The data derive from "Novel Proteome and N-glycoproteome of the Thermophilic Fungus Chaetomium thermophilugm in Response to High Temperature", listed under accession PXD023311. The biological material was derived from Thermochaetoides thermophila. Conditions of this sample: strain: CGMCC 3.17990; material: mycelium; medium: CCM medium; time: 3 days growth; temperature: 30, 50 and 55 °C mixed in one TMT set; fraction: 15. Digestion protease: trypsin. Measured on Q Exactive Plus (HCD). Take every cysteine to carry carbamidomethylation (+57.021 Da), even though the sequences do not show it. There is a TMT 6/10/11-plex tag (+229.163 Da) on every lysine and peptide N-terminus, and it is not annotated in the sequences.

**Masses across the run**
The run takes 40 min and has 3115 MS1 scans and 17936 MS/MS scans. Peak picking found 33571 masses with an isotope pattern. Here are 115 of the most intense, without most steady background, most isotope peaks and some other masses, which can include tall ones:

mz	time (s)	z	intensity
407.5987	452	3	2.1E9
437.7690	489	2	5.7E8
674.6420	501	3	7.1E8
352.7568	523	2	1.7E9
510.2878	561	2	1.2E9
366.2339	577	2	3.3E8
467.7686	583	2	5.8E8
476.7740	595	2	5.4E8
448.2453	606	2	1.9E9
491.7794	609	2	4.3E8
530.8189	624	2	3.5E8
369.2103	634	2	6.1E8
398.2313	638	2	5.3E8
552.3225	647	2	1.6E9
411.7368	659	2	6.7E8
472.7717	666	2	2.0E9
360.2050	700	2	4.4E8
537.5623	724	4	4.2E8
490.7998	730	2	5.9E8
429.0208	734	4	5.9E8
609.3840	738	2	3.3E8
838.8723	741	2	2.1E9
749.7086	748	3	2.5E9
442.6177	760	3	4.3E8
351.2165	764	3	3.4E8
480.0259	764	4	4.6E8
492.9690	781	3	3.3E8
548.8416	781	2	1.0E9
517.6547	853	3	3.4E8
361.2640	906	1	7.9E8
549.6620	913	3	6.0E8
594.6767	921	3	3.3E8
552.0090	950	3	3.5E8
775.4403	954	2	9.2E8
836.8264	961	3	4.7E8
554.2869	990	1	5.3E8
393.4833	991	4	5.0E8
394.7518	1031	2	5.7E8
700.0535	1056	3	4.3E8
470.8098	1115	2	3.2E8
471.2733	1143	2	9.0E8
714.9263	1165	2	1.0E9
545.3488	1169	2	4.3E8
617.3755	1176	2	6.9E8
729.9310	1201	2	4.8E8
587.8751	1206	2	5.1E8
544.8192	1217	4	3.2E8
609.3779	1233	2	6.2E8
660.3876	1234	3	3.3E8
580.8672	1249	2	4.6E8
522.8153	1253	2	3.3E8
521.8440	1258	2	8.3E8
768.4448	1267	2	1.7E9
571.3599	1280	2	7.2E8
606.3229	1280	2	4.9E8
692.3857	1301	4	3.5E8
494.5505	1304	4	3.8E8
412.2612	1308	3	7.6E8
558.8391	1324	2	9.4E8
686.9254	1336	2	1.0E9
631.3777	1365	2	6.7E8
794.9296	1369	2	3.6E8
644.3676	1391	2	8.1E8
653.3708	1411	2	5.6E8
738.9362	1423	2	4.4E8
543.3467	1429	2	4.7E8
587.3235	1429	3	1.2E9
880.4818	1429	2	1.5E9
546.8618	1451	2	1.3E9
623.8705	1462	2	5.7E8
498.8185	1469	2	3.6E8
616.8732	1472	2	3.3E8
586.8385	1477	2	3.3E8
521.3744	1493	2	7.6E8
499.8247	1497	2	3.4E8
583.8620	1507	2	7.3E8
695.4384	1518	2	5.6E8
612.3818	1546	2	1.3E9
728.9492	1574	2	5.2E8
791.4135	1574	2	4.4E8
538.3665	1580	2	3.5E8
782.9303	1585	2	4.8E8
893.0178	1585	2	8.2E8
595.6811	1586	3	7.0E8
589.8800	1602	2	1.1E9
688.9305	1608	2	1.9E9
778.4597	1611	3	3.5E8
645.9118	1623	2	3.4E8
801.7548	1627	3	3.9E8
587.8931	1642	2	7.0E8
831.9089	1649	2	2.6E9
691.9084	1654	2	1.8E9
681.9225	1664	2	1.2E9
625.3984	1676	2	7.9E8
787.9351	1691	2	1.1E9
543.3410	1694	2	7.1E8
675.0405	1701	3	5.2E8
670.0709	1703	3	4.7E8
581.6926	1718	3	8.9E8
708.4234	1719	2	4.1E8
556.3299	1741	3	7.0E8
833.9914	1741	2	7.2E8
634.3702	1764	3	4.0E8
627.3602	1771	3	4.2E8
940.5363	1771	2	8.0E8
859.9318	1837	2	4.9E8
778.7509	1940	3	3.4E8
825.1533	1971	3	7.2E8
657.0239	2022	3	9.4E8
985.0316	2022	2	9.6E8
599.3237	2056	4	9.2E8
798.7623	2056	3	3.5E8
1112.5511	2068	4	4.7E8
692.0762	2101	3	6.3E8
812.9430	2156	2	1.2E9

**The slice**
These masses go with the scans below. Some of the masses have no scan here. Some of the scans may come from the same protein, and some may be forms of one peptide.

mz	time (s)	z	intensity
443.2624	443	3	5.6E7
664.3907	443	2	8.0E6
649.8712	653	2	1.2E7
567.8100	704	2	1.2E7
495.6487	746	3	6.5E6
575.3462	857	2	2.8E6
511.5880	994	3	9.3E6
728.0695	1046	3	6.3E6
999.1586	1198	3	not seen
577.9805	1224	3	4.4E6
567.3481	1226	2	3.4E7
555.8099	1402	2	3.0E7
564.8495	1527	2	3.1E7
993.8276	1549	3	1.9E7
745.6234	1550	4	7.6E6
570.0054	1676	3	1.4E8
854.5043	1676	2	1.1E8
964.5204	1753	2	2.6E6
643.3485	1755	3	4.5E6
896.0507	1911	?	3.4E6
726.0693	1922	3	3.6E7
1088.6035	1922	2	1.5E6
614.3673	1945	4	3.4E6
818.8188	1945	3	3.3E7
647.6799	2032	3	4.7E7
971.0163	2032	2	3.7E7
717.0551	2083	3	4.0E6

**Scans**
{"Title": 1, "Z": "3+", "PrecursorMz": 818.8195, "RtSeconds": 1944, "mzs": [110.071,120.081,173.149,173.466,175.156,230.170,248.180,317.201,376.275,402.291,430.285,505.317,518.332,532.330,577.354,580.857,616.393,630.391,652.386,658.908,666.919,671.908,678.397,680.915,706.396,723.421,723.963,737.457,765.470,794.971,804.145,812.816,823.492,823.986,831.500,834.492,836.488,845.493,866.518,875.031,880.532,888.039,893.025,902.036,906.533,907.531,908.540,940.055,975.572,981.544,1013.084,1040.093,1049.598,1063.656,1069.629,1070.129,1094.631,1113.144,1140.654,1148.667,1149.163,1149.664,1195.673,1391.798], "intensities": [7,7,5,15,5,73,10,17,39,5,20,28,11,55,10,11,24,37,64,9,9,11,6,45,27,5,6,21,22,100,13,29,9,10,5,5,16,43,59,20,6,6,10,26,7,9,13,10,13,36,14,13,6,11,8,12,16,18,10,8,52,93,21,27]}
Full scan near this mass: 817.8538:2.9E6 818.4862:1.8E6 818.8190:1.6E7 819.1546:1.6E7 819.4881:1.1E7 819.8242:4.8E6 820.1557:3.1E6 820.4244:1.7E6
Proposed peptide: SLFEKPVTIDTIFEK
How sure: confident
Other contenders: nothing close
Ion assignments: imm F at 120.081, intact tag at 230.170, b1 at 317.201, y1 at 376.275, a2 at 402.291, b2 at 430.285, y2 at 505.317, b5 2+ at 532.330, b3 at 577.354, b6 2+ at 580.857, b7 2+ at 630.391, y3 at 652.386, b8-H2O 2+ at 671.908, a4 at 678.397, b8 2+ at 680.915, b4 at 706.396, b9 2+ at 737.457, y4 at 765.470, b10 2+ at 794.971, p-H2O 3+ at 812.816, b11-H2O 2+ at 836.488, b11 2+ at 845.493, y5 at 866.518, y11 2+ at 875.031, b12-H2O 2+ at 893.025, b12 2+ at 902.036, b13 2+ at 975.572, y6 at 981.544, y13 2+ at 1013.084, b14 2+ at 1040.093, b5 at 1063.656, y14 2+ at 1069.629, y14 2+ M+1 at 1070.129, y7 at 1094.631, y8 at 1195.673, y10 at 1391.798

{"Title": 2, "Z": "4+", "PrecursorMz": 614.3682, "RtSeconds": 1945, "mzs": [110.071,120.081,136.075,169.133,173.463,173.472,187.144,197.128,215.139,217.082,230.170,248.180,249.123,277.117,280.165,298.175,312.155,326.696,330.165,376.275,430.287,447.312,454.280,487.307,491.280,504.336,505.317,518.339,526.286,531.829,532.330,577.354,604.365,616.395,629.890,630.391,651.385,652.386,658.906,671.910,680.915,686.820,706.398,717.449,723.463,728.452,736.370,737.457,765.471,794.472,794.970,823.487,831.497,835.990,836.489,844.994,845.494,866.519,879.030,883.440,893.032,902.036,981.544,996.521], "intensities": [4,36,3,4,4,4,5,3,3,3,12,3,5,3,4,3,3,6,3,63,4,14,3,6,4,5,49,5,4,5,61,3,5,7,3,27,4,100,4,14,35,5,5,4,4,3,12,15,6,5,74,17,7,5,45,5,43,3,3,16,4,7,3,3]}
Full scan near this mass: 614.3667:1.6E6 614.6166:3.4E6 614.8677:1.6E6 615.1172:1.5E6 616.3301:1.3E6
Same neutral mass as scan 1, at another charge and at about the same time. Recurring here: scan 1's b11 2+, b12 2+, y1, y2, y3, y4, y5 and y6.
Proposed peptide: SLFEKPVTIDTIFEK
How sure: confident
Other contenders: nothing close
Ion assignments: imm F at 120.081, internal PV-CO at 169.133, internal TI-CO at 187.144, internal PV at 197.128, internal TI at 215.139, internal DT at 217.082, intact tag at 230.170, internal FE-CO at 249.123, internal FE at 277.117, internal PVT-H2O at 280.165, internal PVT at 298.175, internal TID-H2O at 312.155, y3 2+ at 326.696, internal TID at 330.165, y1 at 376.275, b2 at 430.287, y2-H2O at 487.307, y6 2+ at 491.280, y2 at 505.317, internal PVTID at 526.286, b5 2+ at 532.330, b3 at 577.354, b7 2+ at 630.391, y3 at 652.386, b8-H2O 2+ at 671.910, b8 2+ at 680.915, b4 at 706.398, b9-H2O 2+ at 728.452, b9 2+ at 737.457, y4 at 765.471, b10 2+ at 794.970, b11-H2O 2+ at 836.489, b11 2+ at 845.494, y5 at 866.519, b12-H2O 2+ at 893.032, b12 2+ at 902.036, y6 at 981.544

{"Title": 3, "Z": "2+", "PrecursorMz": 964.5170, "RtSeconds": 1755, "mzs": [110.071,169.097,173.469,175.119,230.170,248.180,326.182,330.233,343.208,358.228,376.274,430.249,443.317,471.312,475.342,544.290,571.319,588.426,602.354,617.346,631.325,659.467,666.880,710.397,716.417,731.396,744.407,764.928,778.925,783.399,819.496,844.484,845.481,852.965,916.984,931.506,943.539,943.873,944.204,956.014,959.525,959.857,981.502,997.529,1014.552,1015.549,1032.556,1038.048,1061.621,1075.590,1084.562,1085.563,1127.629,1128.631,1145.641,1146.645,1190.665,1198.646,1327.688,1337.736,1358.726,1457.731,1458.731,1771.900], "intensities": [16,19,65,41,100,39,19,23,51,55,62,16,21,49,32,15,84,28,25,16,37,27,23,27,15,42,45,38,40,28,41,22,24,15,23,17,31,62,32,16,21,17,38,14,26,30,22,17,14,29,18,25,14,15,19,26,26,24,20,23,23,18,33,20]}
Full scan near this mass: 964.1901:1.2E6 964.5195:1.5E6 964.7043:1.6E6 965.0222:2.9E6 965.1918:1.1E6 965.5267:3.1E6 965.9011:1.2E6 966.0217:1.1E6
Proposed peptide: GAIMELSTLPDVEPAR
How sure: confident
Other contenders: nothing close
Ion assignments: y1 at 175.119, intact tag at 230.170, y3-NH3 at 326.182, a2 at 330.233, y3 at 343.208, b2 at 358.228, a3 at 443.317, b3 at 471.312, y5 at 571.319, b4 at 602.354, b5 at 731.396, y7 at 783.399, b6 at 844.484, b7 at 931.506, p-NH3 2+ at 956.014, y9 at 997.529, b8-H2O at 1014.552, b8-H2O M+1 at 1015.549, b8 at 1032.556, y10 at 1084.562, b9-H2O at 1127.629, b9-H2O M+1 at 1128.631, b9 at 1145.641, b9 M+1 at 1146.645, y13 at 1457.731

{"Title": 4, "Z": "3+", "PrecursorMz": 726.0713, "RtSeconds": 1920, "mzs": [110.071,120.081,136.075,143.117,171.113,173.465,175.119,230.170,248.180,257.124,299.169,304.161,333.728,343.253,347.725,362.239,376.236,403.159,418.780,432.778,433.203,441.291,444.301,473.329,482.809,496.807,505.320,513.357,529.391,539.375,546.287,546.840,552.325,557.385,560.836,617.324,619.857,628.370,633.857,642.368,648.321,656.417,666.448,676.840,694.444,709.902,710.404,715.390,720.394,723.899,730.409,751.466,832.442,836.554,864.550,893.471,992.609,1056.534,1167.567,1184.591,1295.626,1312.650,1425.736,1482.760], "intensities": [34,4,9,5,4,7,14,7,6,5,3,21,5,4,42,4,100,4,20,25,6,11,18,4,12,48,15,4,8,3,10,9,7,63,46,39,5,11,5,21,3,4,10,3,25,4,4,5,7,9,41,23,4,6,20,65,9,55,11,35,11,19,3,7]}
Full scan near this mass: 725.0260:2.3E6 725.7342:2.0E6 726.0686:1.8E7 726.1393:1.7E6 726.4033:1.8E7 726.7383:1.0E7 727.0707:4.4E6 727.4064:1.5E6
Proposed peptide: LTLHGLQQYYIALEER
How sure: confident
Other contenders: nothing close
Ion assignments: imm H at 110.071, imm Y at 136.075, internal GL-CO at 143.117, internal GL at 171.113, y1 at 175.119, intact tag at 230.170, internal QQ at 257.124, internal GLQ at 299.169, y2 at 304.161, b1 at 343.253, b4 2+ at 347.725, b5 2+ at 376.236, b6 2+ at 432.778, y3 at 433.203, b2 at 444.301, b7 2+ at 496.807, a3 at 529.391, b3-H2O at 539.375, y4 at 546.287, b8-NH3 2+ at 552.325, b3 at 557.385, b8 2+ at 560.836, y5 at 617.324, b9-NH3 2+ at 633.857, b9 2+ at 642.368, y10-NH3 2+ at 648.321, a4 at 666.448, b4 at 694.444, b10-NH3 2+ at 715.390, p-NH3 3+ at 720.394, b10 2+ at 723.899, y6 at 730.409, b5 at 751.466, a6 at 836.554, b6 at 864.550, y7 at 893.471, b7 at 992.609, y8 at 1056.534, y9-NH3 at 1167.567, y9 at 1184.591, y10-NH3 at 1295.626, y10 at 1312.650, y11 at 1425.736, y12 at 1482.760

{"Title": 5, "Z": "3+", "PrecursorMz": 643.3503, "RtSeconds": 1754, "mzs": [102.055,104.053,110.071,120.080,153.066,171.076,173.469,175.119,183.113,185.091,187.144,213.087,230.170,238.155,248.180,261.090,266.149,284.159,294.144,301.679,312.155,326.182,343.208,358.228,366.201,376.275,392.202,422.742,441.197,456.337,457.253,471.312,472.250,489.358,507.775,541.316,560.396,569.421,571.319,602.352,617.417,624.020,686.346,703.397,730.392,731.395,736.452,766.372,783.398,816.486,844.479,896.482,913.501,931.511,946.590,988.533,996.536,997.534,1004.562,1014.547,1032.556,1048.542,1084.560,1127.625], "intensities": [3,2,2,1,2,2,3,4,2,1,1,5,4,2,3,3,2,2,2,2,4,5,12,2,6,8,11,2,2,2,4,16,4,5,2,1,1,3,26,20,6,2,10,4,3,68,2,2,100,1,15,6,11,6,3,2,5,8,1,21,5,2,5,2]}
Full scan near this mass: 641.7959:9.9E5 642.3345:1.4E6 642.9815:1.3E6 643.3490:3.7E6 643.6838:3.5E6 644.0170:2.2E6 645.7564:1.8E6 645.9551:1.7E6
Same neutral mass as scan 3, in a different charge state and at about the same time. Recurring here: that scan's b7, b8, y1, y3, y5, y7, y9 and y10.
Proposed peptide: GAIMELSTLPDVEPAR
How sure: confident
Other contenders: nothing close
Ion assignments: imm E at 102.055, imm M at 104.053, y1 at 175.119, internal PD-CO at 185.091, internal PD at 213.087, intact tag at 230.170, internal ME at 261.090, internal PDV at 312.155, y3-NH3 at 326.182, y3 at 343.208, b2 at 358.228, y7 2+ at 392.202, internal PDVE at 441.197, b3 at 471.312, y4 at 472.250, y5 at 571.319, b4 at 602.352, y6 at 686.346, a5 at 703.397, b5 at 731.395, y7-NH3 at 766.372, y7 at 783.398, a6 at 816.486, b6 at 844.479, y8 at 896.482, b7-H2O at 913.501, b7 at 931.511, y9 at 997.534, a8 at 1004.562, b8-H2O at 1014.547, b8 at 1032.556, y10 at 1084.560, b9-H2O at 1127.625

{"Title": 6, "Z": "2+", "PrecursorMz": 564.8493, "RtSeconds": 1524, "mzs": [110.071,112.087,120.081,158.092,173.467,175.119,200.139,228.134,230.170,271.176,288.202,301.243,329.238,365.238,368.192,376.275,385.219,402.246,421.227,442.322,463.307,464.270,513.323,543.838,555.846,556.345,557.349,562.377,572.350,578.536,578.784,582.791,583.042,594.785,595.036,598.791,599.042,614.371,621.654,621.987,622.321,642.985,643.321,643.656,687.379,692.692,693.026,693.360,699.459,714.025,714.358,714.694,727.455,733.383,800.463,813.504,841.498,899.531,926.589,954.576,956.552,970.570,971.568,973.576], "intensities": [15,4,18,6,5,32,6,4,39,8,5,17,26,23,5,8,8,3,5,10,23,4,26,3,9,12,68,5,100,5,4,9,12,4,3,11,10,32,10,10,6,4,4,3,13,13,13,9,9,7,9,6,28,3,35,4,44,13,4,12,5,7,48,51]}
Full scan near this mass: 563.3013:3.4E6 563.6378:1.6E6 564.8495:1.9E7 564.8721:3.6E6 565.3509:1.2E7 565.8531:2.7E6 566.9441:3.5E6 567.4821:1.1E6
Proposed peptide: VLDGLNLR
How sure: confident
Other contenders: nothing close
Ion assignments: imm R-NH3 at 112.087, y1-NH3 at 158.092, y1 at 175.119, internal LN-CO at 200.139, internal LN at 228.134, intact tag at 230.170, y2-NH3 at 271.176, y2 at 288.202, a1 at 301.243, b1 at 329.238, y3-NH3 at 385.219, y3 at 402.246, b2 at 442.322, p-H2O 2+ at 555.846, p-H2O 2+ M+1 at 556.345, b3 at 557.349, y5 at 572.350, b4 at 614.371, y6 at 687.379, a5 at 699.459, b5 at 727.455, y7 at 800.463, a6 at 813.504, b6 at 841.498, a7 at 926.589, b7 at 954.576

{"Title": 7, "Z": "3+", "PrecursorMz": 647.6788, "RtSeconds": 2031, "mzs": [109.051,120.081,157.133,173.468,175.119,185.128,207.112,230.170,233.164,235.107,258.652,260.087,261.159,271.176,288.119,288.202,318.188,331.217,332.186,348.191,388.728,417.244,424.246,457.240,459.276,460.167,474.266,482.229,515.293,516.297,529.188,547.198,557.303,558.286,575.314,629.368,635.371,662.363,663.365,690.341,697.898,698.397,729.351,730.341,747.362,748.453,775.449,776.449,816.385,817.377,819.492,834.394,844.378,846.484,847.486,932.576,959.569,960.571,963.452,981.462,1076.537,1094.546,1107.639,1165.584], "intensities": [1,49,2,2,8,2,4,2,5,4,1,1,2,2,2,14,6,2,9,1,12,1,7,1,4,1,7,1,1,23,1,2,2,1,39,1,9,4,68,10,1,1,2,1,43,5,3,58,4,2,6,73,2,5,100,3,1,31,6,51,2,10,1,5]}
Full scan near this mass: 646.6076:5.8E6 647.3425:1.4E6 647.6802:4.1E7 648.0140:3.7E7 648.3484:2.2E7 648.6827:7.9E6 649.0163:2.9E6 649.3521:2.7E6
Proposed peptide: TQGFLALFSGDTGEIR
How sure: confident
Other contenders: nothing close
Ion assignments: imm F at 120.081, internal LA-CO at 157.133, y1 at 175.119, internal LA at 185.128, internal FS-CO at 207.112, intact tag at 230.170, internal FL-CO at 233.164, internal FS at 235.107, internal SGD at 260.087, internal FL at 261.159, y2-NH3 at 271.176, internal TGE at 288.119, y2 at 288.202, b1 at 331.217, internal LFS at 348.191, y3 at 417.244, y4-NH3 at 457.240, b2 at 459.276, y4 at 474.266, y9-H2O 2+ at 482.229, b3 at 516.297, y5-H2O at 557.303, y5-NH3 at 558.286, y5 at 575.314, a4 at 635.371, b4 at 663.365, y6 at 690.341, y7-H2O at 729.351, y7-NH3 at 730.341, y7 at 747.362, a5 at 748.453, b5 at 776.449, y8-H2O at 816.385, a6 at 819.492, y8 at 834.394, b6 at 847.486, a7 at 932.576, b7 at 960.571, y9-H2O at 963.452, y9 at 981.462, y10-H2O at 1076.537, y10 at 1094.546, b8 at 1107.639, y11 at 1165.584

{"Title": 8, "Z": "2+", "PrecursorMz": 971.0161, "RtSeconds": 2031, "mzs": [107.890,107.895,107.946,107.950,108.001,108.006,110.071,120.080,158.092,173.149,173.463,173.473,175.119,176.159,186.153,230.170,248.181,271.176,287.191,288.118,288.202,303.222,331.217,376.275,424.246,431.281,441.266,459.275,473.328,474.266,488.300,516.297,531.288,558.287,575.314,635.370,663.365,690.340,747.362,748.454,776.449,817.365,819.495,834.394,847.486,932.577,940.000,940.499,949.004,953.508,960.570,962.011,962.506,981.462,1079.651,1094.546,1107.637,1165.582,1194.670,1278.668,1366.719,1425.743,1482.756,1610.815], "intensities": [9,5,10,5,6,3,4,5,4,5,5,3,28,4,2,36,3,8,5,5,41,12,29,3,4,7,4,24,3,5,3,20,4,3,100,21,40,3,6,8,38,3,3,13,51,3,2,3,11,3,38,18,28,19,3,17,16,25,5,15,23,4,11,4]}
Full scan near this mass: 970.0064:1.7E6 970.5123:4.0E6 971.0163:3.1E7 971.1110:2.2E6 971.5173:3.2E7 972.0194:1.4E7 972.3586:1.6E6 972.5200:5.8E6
The same neutral mass as scan 7, at another charge and at about the same time. Recurring here: scan 7's y4, y5, y6, y7, y8, y9, y10 and y11.
Proposed peptide: TQGFLALFSGDTGEIR
How sure: confident
Other contenders: nothing close
Ion assignments: imm F at 120.080, y1-NH3 at 158.092, y1 at 175.119, intact tag at 230.170, y2-NH3 at 271.176, internal TGE at 288.118, y2 at 288.202, a1 at 303.222, b1 at 331.217, a2 at 431.281, b2-H2O at 441.266, b2 at 459.275, y4 at 474.266, a3 at 488.300, b3 at 516.297, y5-NH3 at 558.287, y5 at 575.314, a4 at 635.370, b4 at 663.365, y6 at 690.340, y7 at 747.362, a5 at 748.454, b5 at 776.449, y8-NH3 at 817.365, a6 at 819.495, y8 at 834.394, b6 at 847.486, a7 at 932.577, b7 at 960.570, p-H2O 2+ at 962.011, p-NH3 2+ at 962.506, y9 at 981.462, y10 at 1094.546, b8 at 1107.637, y11 at 1165.582, b9 at 1194.670, y12 at 1278.668, b11 at 1366.719, y13 at 1425.743, y14 at 1482.756, y15 at 1610.815

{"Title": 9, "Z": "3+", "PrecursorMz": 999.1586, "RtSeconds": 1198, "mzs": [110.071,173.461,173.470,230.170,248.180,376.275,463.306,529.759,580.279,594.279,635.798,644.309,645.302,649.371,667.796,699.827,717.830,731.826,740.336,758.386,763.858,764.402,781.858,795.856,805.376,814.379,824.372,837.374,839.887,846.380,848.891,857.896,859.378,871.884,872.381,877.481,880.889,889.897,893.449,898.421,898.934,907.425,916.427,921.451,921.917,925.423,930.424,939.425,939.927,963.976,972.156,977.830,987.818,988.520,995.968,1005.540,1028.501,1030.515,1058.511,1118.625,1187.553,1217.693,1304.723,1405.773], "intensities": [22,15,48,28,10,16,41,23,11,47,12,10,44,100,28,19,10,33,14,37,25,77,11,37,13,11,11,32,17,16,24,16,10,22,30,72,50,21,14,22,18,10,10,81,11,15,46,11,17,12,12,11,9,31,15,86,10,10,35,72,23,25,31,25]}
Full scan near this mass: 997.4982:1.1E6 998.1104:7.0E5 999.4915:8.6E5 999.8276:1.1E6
Proposed peptide: EGNDLYHEM(+15.99)QQTSVIQLDGESK
How sure: confident
Other contenders: nothing close
Ion assignments: imm H at 110.071, intact tag at 230.170, y1 at 376.275, y2 at 463.306, b7 2+ at 529.759, b8 2+ at 594.279, b4 at 645.302, y4 at 649.371, b9 2+ at 667.796, b10 2+ at 731.826, b5 at 758.386, y5 at 764.402, b11 2+ at 795.856, b12-H2O 2+ at 837.374, b12 2+ at 846.380, y6 at 877.481, b13-H2O 2+ at 880.889, b13 2+ at 889.897, a6 at 893.449, b6 at 921.451, b14-H2O 2+ at 930.424, b14 2+ at 939.425, b14 2+ M+1 at 939.927, p-CH4SO 3+ at 977.830, y7-NH3 at 988.520, b15 2+ at 995.968, y7 at 1005.540, a7 at 1030.515, b7 at 1058.511, y8 at 1118.625, b8 at 1187.553, y9 at 1217.693, y10 at 1304.723, y11 at 1405.773

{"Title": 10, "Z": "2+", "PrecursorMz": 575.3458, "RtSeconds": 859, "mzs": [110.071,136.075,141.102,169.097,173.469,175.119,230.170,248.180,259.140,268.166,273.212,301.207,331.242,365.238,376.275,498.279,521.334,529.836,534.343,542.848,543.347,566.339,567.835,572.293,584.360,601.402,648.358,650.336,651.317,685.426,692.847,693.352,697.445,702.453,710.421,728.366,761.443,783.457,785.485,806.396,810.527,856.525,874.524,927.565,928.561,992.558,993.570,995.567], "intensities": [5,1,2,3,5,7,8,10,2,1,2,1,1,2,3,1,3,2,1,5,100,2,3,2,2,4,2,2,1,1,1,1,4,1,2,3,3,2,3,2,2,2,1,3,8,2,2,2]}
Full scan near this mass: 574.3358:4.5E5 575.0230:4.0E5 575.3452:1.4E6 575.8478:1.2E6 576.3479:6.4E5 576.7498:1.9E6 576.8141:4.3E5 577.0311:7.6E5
Proposed peptide: AM(+15.99)TVIITR
How sure: probable
Other contenders: nothing close
Ion assignments: y1 at 175.119, intact tag at 230.170, y2-NH3 at 259.140, a1 at 273.212, b1 at 301.207, p-CH4SO 2+ at 543.347, p-H2O 2+ at 566.339, b4-CH4SO at 584.360, y5 at 601.402, b4 at 648.358, y6-NH3 at 685.426, b5-CH4SO at 697.445, y6 at 702.453, b5 at 761.443, y7-CH4SO at 785.485, b6-CH4SO at 810.527, b6 at 874.524

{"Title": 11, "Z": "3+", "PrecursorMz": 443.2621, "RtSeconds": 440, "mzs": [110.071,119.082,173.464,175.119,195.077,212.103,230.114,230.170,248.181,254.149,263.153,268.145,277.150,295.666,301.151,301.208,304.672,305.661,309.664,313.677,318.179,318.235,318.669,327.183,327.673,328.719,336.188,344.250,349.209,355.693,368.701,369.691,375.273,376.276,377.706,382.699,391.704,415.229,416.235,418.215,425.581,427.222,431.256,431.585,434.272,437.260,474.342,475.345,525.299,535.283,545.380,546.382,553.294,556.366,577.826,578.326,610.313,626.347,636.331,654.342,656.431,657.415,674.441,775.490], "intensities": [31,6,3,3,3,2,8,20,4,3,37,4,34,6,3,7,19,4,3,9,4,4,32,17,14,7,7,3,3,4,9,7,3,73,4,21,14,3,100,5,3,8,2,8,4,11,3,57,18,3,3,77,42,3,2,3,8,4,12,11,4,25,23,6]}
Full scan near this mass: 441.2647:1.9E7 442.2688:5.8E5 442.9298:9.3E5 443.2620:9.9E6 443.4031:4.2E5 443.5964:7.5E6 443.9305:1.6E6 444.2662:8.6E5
Proposed peptide: ADHTQAVK
How sure: confident
Other contenders: nothing close
Ion assignments: imm H at 110.071, internal TQ-H2O at 212.103, internal TQ at 230.114, intact tag at 230.170, b3-H2O 2+ at 268.145, b3 2+ at 277.150, internal TQA at 301.151, b1 at 301.208, b4-H2O 2+ at 318.669, b4 2+ at 327.673, y1 at 376.276, b5-H2O 2+ at 382.699, b5 2+ at 391.704, b2 at 416.235, b6-H2O 2+ at 418.215, b6 2+ at 427.222, p-H2O 3+ at 437.260, y2 at 475.345, a3 at 525.299, b3-H2O at 535.283, y3 at 546.382, b3 at 553.294, a4 at 626.347, b4-H2O at 636.331, b4 at 654.342, y4-H2O at 656.431, y4-NH3 at 657.415, y4 at 674.441, y5 at 775.490

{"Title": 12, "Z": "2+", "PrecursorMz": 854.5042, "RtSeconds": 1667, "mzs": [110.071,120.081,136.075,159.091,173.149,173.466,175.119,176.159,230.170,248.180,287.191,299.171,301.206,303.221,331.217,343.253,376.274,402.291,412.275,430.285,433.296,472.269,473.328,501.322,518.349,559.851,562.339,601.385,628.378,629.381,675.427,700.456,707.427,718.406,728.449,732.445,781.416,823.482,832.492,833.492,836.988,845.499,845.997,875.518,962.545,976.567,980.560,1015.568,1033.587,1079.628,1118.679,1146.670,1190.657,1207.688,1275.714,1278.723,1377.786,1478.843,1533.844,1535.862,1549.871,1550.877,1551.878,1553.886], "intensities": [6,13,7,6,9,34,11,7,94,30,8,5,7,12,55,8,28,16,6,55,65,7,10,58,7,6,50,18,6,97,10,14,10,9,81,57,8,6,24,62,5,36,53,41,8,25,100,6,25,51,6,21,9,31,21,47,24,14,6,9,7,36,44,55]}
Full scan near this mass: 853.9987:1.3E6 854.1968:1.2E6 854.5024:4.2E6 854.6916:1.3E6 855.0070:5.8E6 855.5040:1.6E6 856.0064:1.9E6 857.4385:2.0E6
Proposed peptide: TVAQVFTGIEGK
How sure: confident
Other contenders: nothing close
Ion assignments: imm F at 120.081, intact tag at 230.170, internal VAQ at 299.171, a1 at 303.221, b1 at 331.217, y1 at 376.274, a2 at 402.291, b2-H2O at 412.275, b2 at 430.285, y2 at 433.296, a3 at 473.328, b3 at 501.322, y3 at 562.339, a4 at 601.385, b4 at 629.381, y4 at 675.427, a5 at 700.456, b5 at 728.449, y5 at 732.445, y6 at 833.492, p-H2O 2+ at 845.499, p-NH3 2+ at 845.997, b6 at 875.518, y7-H2O at 962.545, b7 at 976.567, y7 at 980.560, b8-H2O at 1015.568, b8 at 1033.587, y8 at 1079.628, a9 at 1118.679, b9 at 1146.670, y9-NH3 at 1190.657, y9 at 1207.688, b10 at 1275.714, y10 at 1278.723, y11 at 1377.786

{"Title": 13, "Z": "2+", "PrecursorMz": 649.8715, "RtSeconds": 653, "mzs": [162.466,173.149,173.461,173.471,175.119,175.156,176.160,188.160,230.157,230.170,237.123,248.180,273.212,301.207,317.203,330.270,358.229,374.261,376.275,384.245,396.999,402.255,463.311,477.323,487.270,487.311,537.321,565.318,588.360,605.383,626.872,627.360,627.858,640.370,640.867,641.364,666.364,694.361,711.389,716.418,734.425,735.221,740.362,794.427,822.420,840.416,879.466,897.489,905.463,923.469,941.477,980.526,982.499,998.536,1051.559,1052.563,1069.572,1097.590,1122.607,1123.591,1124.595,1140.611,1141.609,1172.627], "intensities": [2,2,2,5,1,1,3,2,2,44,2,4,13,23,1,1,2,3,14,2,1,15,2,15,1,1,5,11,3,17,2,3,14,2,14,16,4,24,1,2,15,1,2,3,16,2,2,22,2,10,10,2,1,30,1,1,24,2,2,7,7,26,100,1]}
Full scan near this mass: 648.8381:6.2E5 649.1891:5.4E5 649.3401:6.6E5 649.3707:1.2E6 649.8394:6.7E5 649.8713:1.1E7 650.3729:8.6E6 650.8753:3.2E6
Proposed peptide: ATYEQTK
How sure: confident
Other contenders: nothing close
Ion assignments: intact tag at 230.170, a1 at 273.212, b1 at 301.207, a2 at 374.261, y1 at 376.275, b2-H2O at 384.245, b2 at 402.255, y2 at 477.323, a3 at 537.321, b3 at 565.318, y3-NH3 at 588.360, y3 at 605.383, p-H2O 2+ at 640.867, p-NH3 2+ at 641.364, a4 at 666.364, b4 at 694.361, y4-H2O at 716.418, y4 at 734.425, a5 at 794.427, b5 at 822.420, y5 at 897.489, b6-H2O at 905.463, b6 at 923.469, y6-H2O at 980.526, y6 at 998.536

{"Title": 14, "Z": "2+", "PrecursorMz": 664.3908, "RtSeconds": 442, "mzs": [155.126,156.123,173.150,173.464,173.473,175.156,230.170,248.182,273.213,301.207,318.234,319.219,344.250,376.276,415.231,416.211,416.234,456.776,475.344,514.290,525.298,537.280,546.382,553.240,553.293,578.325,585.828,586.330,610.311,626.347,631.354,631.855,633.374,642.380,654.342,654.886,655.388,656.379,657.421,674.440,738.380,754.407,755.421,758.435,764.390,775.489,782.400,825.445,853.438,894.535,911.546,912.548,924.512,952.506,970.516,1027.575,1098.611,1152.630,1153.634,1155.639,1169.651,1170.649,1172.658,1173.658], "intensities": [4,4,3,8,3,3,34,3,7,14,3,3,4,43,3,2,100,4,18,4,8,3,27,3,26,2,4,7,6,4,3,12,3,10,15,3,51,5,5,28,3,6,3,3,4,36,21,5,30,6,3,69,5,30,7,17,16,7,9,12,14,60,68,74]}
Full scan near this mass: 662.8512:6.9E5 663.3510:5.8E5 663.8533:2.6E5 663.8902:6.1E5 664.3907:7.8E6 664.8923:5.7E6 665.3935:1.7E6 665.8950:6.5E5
The same neutral mass as scan 11, in a different charge state and at about the same time. The peaks in common include that scan's b2, b3, b4, y1, y2, y3, y4 and y5.
Proposed peptide: ADHTQAVK
How sure: confident
Other contenders: nothing close
Ion assignments: intact tag at 230.170, a1 at 273.213, b1 at 301.207, y1 at 376.276, b2 at 416.234, y6 2+ at 456.776, y2 at 475.344, y7 2+ at 514.290, a3 at 525.298, y3 at 546.382, b3 at 553.293, a4 at 626.347, b4 at 654.342, p-H2O 2+ at 655.388, y4 at 674.440, a5 at 754.407, b5-H2O at 764.390, y5 at 775.489, b5 at 782.400, a6 at 825.445, b6 at 853.438, y6-H2O at 894.535, y6 at 912.548, a7 at 924.512, b7 at 952.506, y7 at 1027.575

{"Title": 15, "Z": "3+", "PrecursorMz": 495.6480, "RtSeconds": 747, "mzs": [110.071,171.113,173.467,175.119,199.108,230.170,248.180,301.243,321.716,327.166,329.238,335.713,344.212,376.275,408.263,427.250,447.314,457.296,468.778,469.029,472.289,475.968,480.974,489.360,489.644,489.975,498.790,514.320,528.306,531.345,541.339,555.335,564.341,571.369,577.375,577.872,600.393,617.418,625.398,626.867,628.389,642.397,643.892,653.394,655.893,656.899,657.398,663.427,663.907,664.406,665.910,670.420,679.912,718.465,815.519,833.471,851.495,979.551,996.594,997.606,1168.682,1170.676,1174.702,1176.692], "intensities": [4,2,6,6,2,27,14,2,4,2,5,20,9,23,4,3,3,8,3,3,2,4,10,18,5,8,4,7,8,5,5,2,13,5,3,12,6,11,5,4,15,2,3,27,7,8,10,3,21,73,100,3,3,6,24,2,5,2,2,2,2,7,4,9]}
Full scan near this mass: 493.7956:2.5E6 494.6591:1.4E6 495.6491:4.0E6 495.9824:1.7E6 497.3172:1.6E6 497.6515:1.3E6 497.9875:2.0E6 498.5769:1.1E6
Proposed peptide: NLGRPTQIK
How sure: confident
Other contenders: nothing close
Ion assignments: intact tag at 230.170, internal PTQ at 327.166, b4 2+ at 335.713, b1 at 344.212, y1 at 376.275, y5 2+ at 408.263, b2 at 457.296, y2 at 489.360, p-H2O 3+ at 489.644, p-NH3 3+ at 489.975, b7 2+ at 498.790, b3 at 514.320, b8 2+ at 555.335, y8 2+ at 571.369, y3-NH3 at 600.393, y3 at 617.418, b4-NH3 at 653.394, b4 at 670.420, y4 at 718.465, y5 at 815.519, b6-NH3 at 851.495, b7-NH3 at 979.551

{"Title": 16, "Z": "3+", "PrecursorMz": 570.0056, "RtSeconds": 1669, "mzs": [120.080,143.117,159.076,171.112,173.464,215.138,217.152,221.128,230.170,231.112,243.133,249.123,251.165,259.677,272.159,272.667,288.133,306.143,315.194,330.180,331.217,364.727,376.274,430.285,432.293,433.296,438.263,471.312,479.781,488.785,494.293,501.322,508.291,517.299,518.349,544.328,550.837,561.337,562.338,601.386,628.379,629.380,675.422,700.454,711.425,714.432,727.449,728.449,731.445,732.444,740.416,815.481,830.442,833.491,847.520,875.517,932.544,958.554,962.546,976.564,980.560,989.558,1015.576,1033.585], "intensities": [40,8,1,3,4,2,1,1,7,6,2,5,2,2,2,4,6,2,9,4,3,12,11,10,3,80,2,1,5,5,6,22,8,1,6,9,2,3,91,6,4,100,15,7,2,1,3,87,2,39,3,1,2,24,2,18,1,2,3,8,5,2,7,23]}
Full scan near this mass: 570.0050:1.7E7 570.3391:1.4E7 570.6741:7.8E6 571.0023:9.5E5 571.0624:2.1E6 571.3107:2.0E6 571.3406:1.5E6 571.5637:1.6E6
The same neutral mass as scan 12, at another charge and at about the same time. The peaks in common include scan 12's b8, y1, y2, y3, y4, y5, y6 and y7.
Proposed peptide: TVAQVFTGIEGK
How sure: confident
Other contenders: nothing close
Ion assignments: imm F at 120.080, internal VA-CO at 143.117, internal TG at 159.076, internal VA at 171.112, internal IE-CO at 215.138, y2 2+ at 217.152, internal FT-CO at 221.128, intact tag at 230.170, internal FT-H2O at 231.112, internal IE at 243.133, internal FT at 249.123, internal TGI at 272.159, y3-H2O 2+ at 272.667, internal FTG-H2O at 288.133, internal FTG at 306.143, b1 at 331.217, y1 at 376.274, b2 at 430.285, y2 at 433.296, b3 at 501.322, y3-H2O at 544.328, y3 at 562.338, a4 at 601.386, b4 at 629.380, y4 at 675.422, a5 at 700.454, b5-NH3 at 711.425, y5-H2O at 714.432, b5 at 728.449, y5 at 732.444, y6-H2O at 815.481, y6 at 833.491, a6 at 847.520, b6 at 875.517, b7-H2O at 958.554, y7-H2O at 962.546, b7 at 976.564, y7 at 980.560, b8-H2O at 1015.576, b8 at 1033.585

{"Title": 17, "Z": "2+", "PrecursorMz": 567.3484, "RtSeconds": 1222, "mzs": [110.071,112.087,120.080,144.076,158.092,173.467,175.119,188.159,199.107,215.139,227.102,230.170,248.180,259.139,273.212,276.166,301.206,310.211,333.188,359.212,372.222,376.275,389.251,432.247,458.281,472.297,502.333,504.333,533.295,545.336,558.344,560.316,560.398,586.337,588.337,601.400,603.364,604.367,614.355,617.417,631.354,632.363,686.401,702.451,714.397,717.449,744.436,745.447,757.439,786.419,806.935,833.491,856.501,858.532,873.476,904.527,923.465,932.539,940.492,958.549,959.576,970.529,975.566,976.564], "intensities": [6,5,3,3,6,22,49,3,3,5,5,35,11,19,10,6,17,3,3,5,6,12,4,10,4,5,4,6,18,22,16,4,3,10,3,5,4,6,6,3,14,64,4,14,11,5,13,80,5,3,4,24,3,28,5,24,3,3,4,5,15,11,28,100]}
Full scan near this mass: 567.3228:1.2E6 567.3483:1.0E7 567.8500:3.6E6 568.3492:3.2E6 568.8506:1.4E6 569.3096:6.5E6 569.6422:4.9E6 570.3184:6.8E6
Against scan 10, this peptide measures about 15.99 Da lighter. Recurring here: that scan's b1, y1, y5 and y6. Moved by the same mass: that scan's b4 to 632.363, b5 to 745.447, b6 to 858.532.
Proposed peptide: AMTVIITR
How sure: confident
Other contenders: nothing close
Ion assignments: imm R-NH3 at 112.087, y1-NH3 at 158.092, y1 at 175.119, internal IT at 215.139, intact tag at 230.170, y2-NH3 at 259.139, a1 at 273.212, y2 at 276.166, b1 at 301.206, y3-NH3 at 372.222, y3 at 389.251, b2 at 432.247, y4 at 502.333, b3 at 533.295, p-H2O 2+ at 558.344, y5 at 601.400, a4 at 604.367, b4-H2O at 614.355, b4 at 632.363, y6 at 702.451, a5 at 717.449, b5 at 745.447, y7 at 833.491, b6 at 858.532, b7 at 959.576

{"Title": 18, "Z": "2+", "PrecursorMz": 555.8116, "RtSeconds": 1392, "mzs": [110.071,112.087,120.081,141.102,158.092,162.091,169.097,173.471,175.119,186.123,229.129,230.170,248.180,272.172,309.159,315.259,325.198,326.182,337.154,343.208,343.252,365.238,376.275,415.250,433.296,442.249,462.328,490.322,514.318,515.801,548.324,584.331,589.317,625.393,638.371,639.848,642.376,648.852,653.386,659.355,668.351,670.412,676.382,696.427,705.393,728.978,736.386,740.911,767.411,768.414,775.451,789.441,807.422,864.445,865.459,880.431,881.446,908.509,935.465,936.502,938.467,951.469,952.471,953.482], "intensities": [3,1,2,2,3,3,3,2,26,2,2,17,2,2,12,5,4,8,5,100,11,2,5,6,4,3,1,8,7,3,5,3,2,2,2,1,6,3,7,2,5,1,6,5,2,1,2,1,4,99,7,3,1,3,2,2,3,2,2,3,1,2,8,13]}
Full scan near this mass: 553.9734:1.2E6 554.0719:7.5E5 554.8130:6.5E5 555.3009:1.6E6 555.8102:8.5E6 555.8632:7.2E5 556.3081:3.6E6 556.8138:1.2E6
Proposed peptide: LFYDPAR
How sure: confident
Other contenders: nothing close
Ion assignments: imm R-NH3 at 112.087, imm F at 120.081, internal PA-CO at 141.102, y1-NH3 at 158.092, internal PA at 169.097, y1 at 175.119, y2-NH3 at 229.129, intact tag at 230.170, a1 at 315.259, y3-H2O at 325.198, y3-NH3 at 326.182, y3 at 343.208, b1 at 343.252, a2 at 462.328, b2 at 490.322, a3 at 625.393, b3 at 653.386, b4 at 768.414, b5 at 865.459, a6 at 908.509, b6 at 936.502

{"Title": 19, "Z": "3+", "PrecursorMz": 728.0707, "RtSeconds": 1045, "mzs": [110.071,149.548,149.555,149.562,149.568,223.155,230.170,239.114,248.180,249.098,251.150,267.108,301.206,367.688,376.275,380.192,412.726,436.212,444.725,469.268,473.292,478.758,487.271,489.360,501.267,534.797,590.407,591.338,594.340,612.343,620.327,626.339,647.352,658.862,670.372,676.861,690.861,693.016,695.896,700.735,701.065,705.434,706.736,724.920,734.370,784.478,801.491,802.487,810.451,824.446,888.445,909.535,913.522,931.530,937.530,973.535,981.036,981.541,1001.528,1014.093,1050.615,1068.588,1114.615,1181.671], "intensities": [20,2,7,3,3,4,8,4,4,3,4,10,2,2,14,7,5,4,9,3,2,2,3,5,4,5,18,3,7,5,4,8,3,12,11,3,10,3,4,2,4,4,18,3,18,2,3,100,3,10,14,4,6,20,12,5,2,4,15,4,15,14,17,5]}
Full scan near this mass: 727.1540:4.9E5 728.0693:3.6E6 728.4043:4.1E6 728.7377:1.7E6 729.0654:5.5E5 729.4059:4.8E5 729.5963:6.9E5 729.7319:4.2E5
Proposed peptide: AATM(+15.99)NPGILHEPDTIK
How sure: confident
Other contenders: nothing close
Ion assignments: imm H at 110.071, internal LH-CO at 223.155, intact tag at 230.170, internal HE-CO at 239.114, internal HE-H2O at 249.098, internal LH at 251.150, internal HE at 267.108, b1 at 301.206, y1 at 376.275, internal LHE at 380.192, b3 at 473.292, y2 at 489.360, y7 2+ at 534.797, y3 at 590.407, y8 2+ at 591.338, b4 at 620.327, b10 2+ at 626.339, internal PGILHE at 647.352, b5-CH4SO at 670.372, b11 2+ at 690.861, y4 at 705.434, p-CH4SO 3+ at 706.736, y11 2+ at 724.920, b5 at 734.370, y5-H2O at 784.478, y5 at 802.487, b7-CH4SO at 824.446, b7 at 888.445, y6-H2O at 913.522, y6 at 931.530, b8-CH4SO at 937.530, a8 at 973.535, b8 at 1001.528, b9-CH4SO at 1050.615, y7 at 1068.588, b9 at 1114.615, y8 at 1181.671

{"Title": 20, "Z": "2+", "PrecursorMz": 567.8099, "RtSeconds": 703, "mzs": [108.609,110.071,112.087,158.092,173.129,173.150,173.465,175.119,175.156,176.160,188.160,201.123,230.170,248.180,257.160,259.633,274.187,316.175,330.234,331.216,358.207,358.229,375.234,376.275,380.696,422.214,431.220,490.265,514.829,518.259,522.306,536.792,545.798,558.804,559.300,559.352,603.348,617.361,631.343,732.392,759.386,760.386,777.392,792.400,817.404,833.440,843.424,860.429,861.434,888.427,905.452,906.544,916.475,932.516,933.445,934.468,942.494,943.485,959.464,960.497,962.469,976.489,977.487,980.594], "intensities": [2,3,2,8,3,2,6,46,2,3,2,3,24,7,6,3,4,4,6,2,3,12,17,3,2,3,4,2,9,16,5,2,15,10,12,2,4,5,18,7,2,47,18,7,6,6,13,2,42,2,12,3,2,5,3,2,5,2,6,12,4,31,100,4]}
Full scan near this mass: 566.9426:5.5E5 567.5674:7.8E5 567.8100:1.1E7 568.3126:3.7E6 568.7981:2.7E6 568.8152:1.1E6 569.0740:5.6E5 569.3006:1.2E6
Proposed peptide: QCLETVR
How sure: confident
Other contenders: nothing close
Ion assignments: imm R-NH3 at 112.087, y1-NH3 at 158.092, internal TV-CO at 173.129, y1 at 175.119, internal TV at 201.123, intact tag at 230.170, y2-NH3 at 257.160, y2 at 274.187, a1 at 330.234, y3-NH3 at 358.207, b1 at 358.229, y3 at 375.234, a2 at 490.265, b2 at 518.259, p-H2O 2+ at 558.804, p-NH3 2+ at 559.300, a3 at 603.348, y5 at 617.361, b3 at 631.343, a4 at 732.392, y6-H2O at 759.386, b4 at 760.386, y6 at 777.392, a5 at 833.440, b5-H2O at 843.424, b5 at 861.434, b6-H2O at 942.494, b6 at 960.497

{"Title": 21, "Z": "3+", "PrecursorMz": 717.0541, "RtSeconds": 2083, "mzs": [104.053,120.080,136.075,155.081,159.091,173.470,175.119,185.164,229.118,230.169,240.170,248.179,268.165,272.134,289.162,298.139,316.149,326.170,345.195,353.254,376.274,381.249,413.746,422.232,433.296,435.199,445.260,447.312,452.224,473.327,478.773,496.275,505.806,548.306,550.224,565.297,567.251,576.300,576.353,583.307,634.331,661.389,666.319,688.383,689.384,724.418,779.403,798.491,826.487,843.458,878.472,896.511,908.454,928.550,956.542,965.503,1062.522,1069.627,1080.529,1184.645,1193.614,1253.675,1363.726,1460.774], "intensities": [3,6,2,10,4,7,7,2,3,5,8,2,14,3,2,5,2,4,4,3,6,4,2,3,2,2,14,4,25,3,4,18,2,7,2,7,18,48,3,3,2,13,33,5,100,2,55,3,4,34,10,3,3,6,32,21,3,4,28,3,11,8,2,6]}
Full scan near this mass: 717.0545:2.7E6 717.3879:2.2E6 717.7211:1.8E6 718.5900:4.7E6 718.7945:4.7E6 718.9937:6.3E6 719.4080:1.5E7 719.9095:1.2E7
Proposed peptide: SQMIPGLLDSVLVDYNR
How sure: confident
Other contenders: nothing close
Ion assignments: imm M at 104.053, imm Y at 136.075, internal PG at 155.081, y1 at 175.119, internal LD at 229.118, intact tag at 230.169, internal IPG at 268.165, y2-NH3 at 272.134, y2 at 289.162, internal LDS-H2O at 298.139, internal LDS at 316.149, internal IPGL at 381.249, y3-NH3 at 435.199, b2 at 445.260, y3 at 452.224, internal PGLLD at 496.275, a3 at 548.306, y4-NH3 at 550.224, y4 at 567.251, b3 at 576.300, internal PGLLDS at 583.307, a4 at 661.389, y5 at 666.319, b4 at 689.384, y6 at 779.403, b6 at 843.458, y7 at 878.472, a7 at 928.550, b7 at 956.542, y8 at 965.503, y9-H2O at 1062.522, b8 at 1069.627, y9 at 1080.529, b9 at 1184.645, y10 at 1193.614, b10-H2O at 1253.675, y12 at 1363.726, y13 at 1460.774

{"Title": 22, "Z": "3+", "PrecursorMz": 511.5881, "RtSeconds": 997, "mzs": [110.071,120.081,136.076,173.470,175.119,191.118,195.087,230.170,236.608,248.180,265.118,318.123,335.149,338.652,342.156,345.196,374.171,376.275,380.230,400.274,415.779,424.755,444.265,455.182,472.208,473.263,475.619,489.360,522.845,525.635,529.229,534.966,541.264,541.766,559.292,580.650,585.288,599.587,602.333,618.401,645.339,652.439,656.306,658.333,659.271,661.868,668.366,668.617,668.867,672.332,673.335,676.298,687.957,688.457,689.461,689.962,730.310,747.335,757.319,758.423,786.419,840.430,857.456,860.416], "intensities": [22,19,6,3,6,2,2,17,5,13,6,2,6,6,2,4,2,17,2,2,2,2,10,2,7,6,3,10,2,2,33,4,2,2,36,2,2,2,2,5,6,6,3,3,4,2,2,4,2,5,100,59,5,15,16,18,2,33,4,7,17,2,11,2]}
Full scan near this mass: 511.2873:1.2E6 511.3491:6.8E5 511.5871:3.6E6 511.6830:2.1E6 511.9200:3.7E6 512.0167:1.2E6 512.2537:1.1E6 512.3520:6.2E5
Proposed peptide: DVDNLAFGHCR
How sure: confident
Other contenders: nothing close
Ion assignments: imm H at 110.071, imm F at 120.081, y1 at 175.119, internal GH at 195.087, intact tag at 230.170, y3 2+ at 236.608, y4 2+ at 265.118, y2-NH3 at 318.123, y2 at 335.149, y5 2+ at 338.652, internal FGH at 342.156, b1 at 345.196, y6 2+ at 374.171, b2 at 444.265, y3-NH3 at 455.182, y3 at 472.208, y4 at 529.229, b3 at 559.292, a4 at 645.339, b4-NH3 at 656.306, y5-NH3 at 659.271, b4 at 673.335, y5 at 676.298, y6-NH3 at 730.310, y6 at 747.335, a5 at 758.423, b5 at 786.419, b6-NH3 at 840.430, b6 at 857.456, y7 at 860.416

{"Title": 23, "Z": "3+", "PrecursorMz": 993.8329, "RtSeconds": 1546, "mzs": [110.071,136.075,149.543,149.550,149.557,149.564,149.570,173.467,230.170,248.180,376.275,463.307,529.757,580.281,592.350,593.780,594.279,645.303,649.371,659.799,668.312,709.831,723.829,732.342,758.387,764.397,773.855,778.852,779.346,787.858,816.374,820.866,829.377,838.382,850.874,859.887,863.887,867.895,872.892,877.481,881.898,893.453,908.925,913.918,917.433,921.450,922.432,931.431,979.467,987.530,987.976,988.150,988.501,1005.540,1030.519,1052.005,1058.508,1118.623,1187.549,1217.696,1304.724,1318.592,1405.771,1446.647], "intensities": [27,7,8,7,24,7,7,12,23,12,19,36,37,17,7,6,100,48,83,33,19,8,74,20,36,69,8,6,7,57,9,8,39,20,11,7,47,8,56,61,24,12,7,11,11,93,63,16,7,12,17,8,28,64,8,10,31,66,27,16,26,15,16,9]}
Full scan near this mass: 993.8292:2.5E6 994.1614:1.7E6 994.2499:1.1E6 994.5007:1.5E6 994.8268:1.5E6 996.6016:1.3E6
Relative to scan 9, this peptide measures about 15.98 Da lighter. Recurring here: that scan's y4, y5, y6, y7, y8, y9, y10 and y11. Shifted by that mass, divided by the ion's charge: that scan's b9 2+ to 659.799, b10 2+ to 723.829, b11 2+ to 787.858, b12 2+ to 838.382, b13 2+ to 881.898.
Proposed peptide: EGNDLYHEMQQTSVIQLDGESK
How sure: confident
Other contenders: nothing close
Ion assignments: imm H at 110.071, imm Y at 136.075, intact tag at 230.170, y1 at 376.275, y2 at 463.307, b7 2+ at 529.757, y3 at 592.350, b8 2+ at 594.279, b4 at 645.303, y4 at 649.371, b9 2+ at 659.799, b10 2+ at 723.829, b5 at 758.387, y5 at 764.397, b11-H2O 2+ at 778.852, b11-NH3 2+ at 779.346, b11 2+ at 787.858, b12-H2O 2+ at 829.377, b12 2+ at 838.382, b13-H2O 2+ at 872.892, y6 at 877.481, b13 2+ at 881.898, a6 at 893.453, b6 at 921.450, b14-H2O 2+ at 922.432, b14 2+ at 931.431, b15-NH3 2+ at 979.467, y7-H2O at 987.530, b15 2+ at 987.976, p-NH3 3+ at 988.150, y7 at 1005.540, a7 at 1030.519, b16 2+ at 1052.005, b7 at 1058.508, y8 at 1118.623, b8 at 1187.549, y9 at 1217.696, y10 at 1304.724, b9 at 1318.592, y11 at 1405.771, b10 at 1446.647

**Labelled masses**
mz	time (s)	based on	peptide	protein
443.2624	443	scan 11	ADHTQAVK	ATP synthase subunit 4 (G0RZL3)
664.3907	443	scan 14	ADHTQAVK	ATP synthase subunit 4 (G0RZL3)
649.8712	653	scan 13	ATYEQTK	Exportin-1 C-terminal domain-containing protein (G0RZB7)
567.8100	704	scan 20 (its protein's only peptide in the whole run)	QCLETVR	[acyl-carrier-protein] S-malonyltransferase (G0S9A1) (rests on one peptide)
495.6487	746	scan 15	NLGRPTQIK	L-type lectin-like domain-containing protein (G0S5M0)
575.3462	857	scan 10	AM(+15.99)TVIITR	Exportin-1 C-terminal domain-containing protein (G0RZB7)
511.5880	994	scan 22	DVDNLAFGHCR	L-type lectin-like domain-containing protein (G0S5M0)
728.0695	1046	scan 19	AATM(+15.99)NPGILHEPDTIK	Exportin-1 C-terminal domain-containing protein (G0RZB7)
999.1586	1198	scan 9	EGNDLYHEM(+15.99)QQTSVIQLDGESK	ATP synthase subunit beta (G0RYC9)
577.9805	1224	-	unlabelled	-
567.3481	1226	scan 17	AMTVIITR	Exportin-1 C-terminal domain-containing protein (G0RZB7)
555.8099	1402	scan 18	LFYDPAR	RuvB-like helicase (G0RYC2)
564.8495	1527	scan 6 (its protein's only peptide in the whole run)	VLDGLNLR	Uncharacterized protein (G0SCM9) (rests on one peptide)
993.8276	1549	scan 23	EGNDLYHEMQQTSVIQLDGESK	ATP synthase subunit beta (G0RYC9)
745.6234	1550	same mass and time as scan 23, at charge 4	EGNDLYHEMQQTSVIQLDGESK	ATP synthase subunit beta (G0RYC9)
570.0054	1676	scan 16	TVAQVFTGIEGK	ATP synthase subunit beta (G0RYC9)
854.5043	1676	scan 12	TVAQVFTGIEGK	ATP synthase subunit beta (G0RYC9)
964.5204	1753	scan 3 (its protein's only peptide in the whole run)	GAIMELSTLPDVEPAR	Cyclin-like domain-containing protein (G0SH78) (rests on one peptide)
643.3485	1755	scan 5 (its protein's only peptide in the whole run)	GAIMELSTLPDVEPAR	Cyclin-like domain-containing protein (G0SH78) (rests on one peptide)
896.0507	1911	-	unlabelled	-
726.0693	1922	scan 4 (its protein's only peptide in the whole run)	LTLHGLQQYYIALEER	ATP-dependent RNA helicase SUB2 (G0S189) (rests on one peptide)
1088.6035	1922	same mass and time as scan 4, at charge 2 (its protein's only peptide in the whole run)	LTLHGLQQYYIALEER	ATP-dependent RNA helicase SUB2 (G0S189) (rests on one peptide)
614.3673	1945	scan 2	SLFEKPVTIDTIFEK	Large ribosomal subunit protein uL3 (G0RXW1)
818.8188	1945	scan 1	SLFEKPVTIDTIFEK	Large ribosomal subunit protein uL3 (G0RXW1)
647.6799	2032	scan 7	TQGFLALFSGDTGEIR	RuvB-like helicase (G0RYC2)
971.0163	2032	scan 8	TQGFLALFSGDTGEIR	RuvB-like helicase (G0RYC2)
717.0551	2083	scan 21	SQMIPGLLDSVLVDYNR	Exportin-1 C-terminal domain-containing protein (G0RZB7)

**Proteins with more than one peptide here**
- Scans 7, 8 and 18: 2 peptides of RuvB-like helicase (CTHT_0006170, G0RYC2, Chaetomium thermophilum). These scans cover residues 253-268 and 431-437 of its 488 residues.
- Scans 9, 12, 16 and 23: 2 peptides of ATP synthase subunit beta (CTHT_0006240, G0RYC9, Chaetomium thermophilum). These scans cover residues 235-256 and 461-472 of its 524 residues.
- Scans 10, 13, 17, 19 and 21: 4 peptides of Exportin-1 C-terminal domain-containing protein (CTHT_0002400, G0RZB7, Chaetomium thermophilum). These scans cover residues 40-46, 634-649, 737-753 and 766-773 of its 1043 residues.
- Scans 15 and 22: 2 peptides of L-type lectin-like domain-containing protein (CTHT_0024750, G0S5M0, Chaetomium thermophilum). These scans cover residues 160-170 and 175-183 of its 453 residues.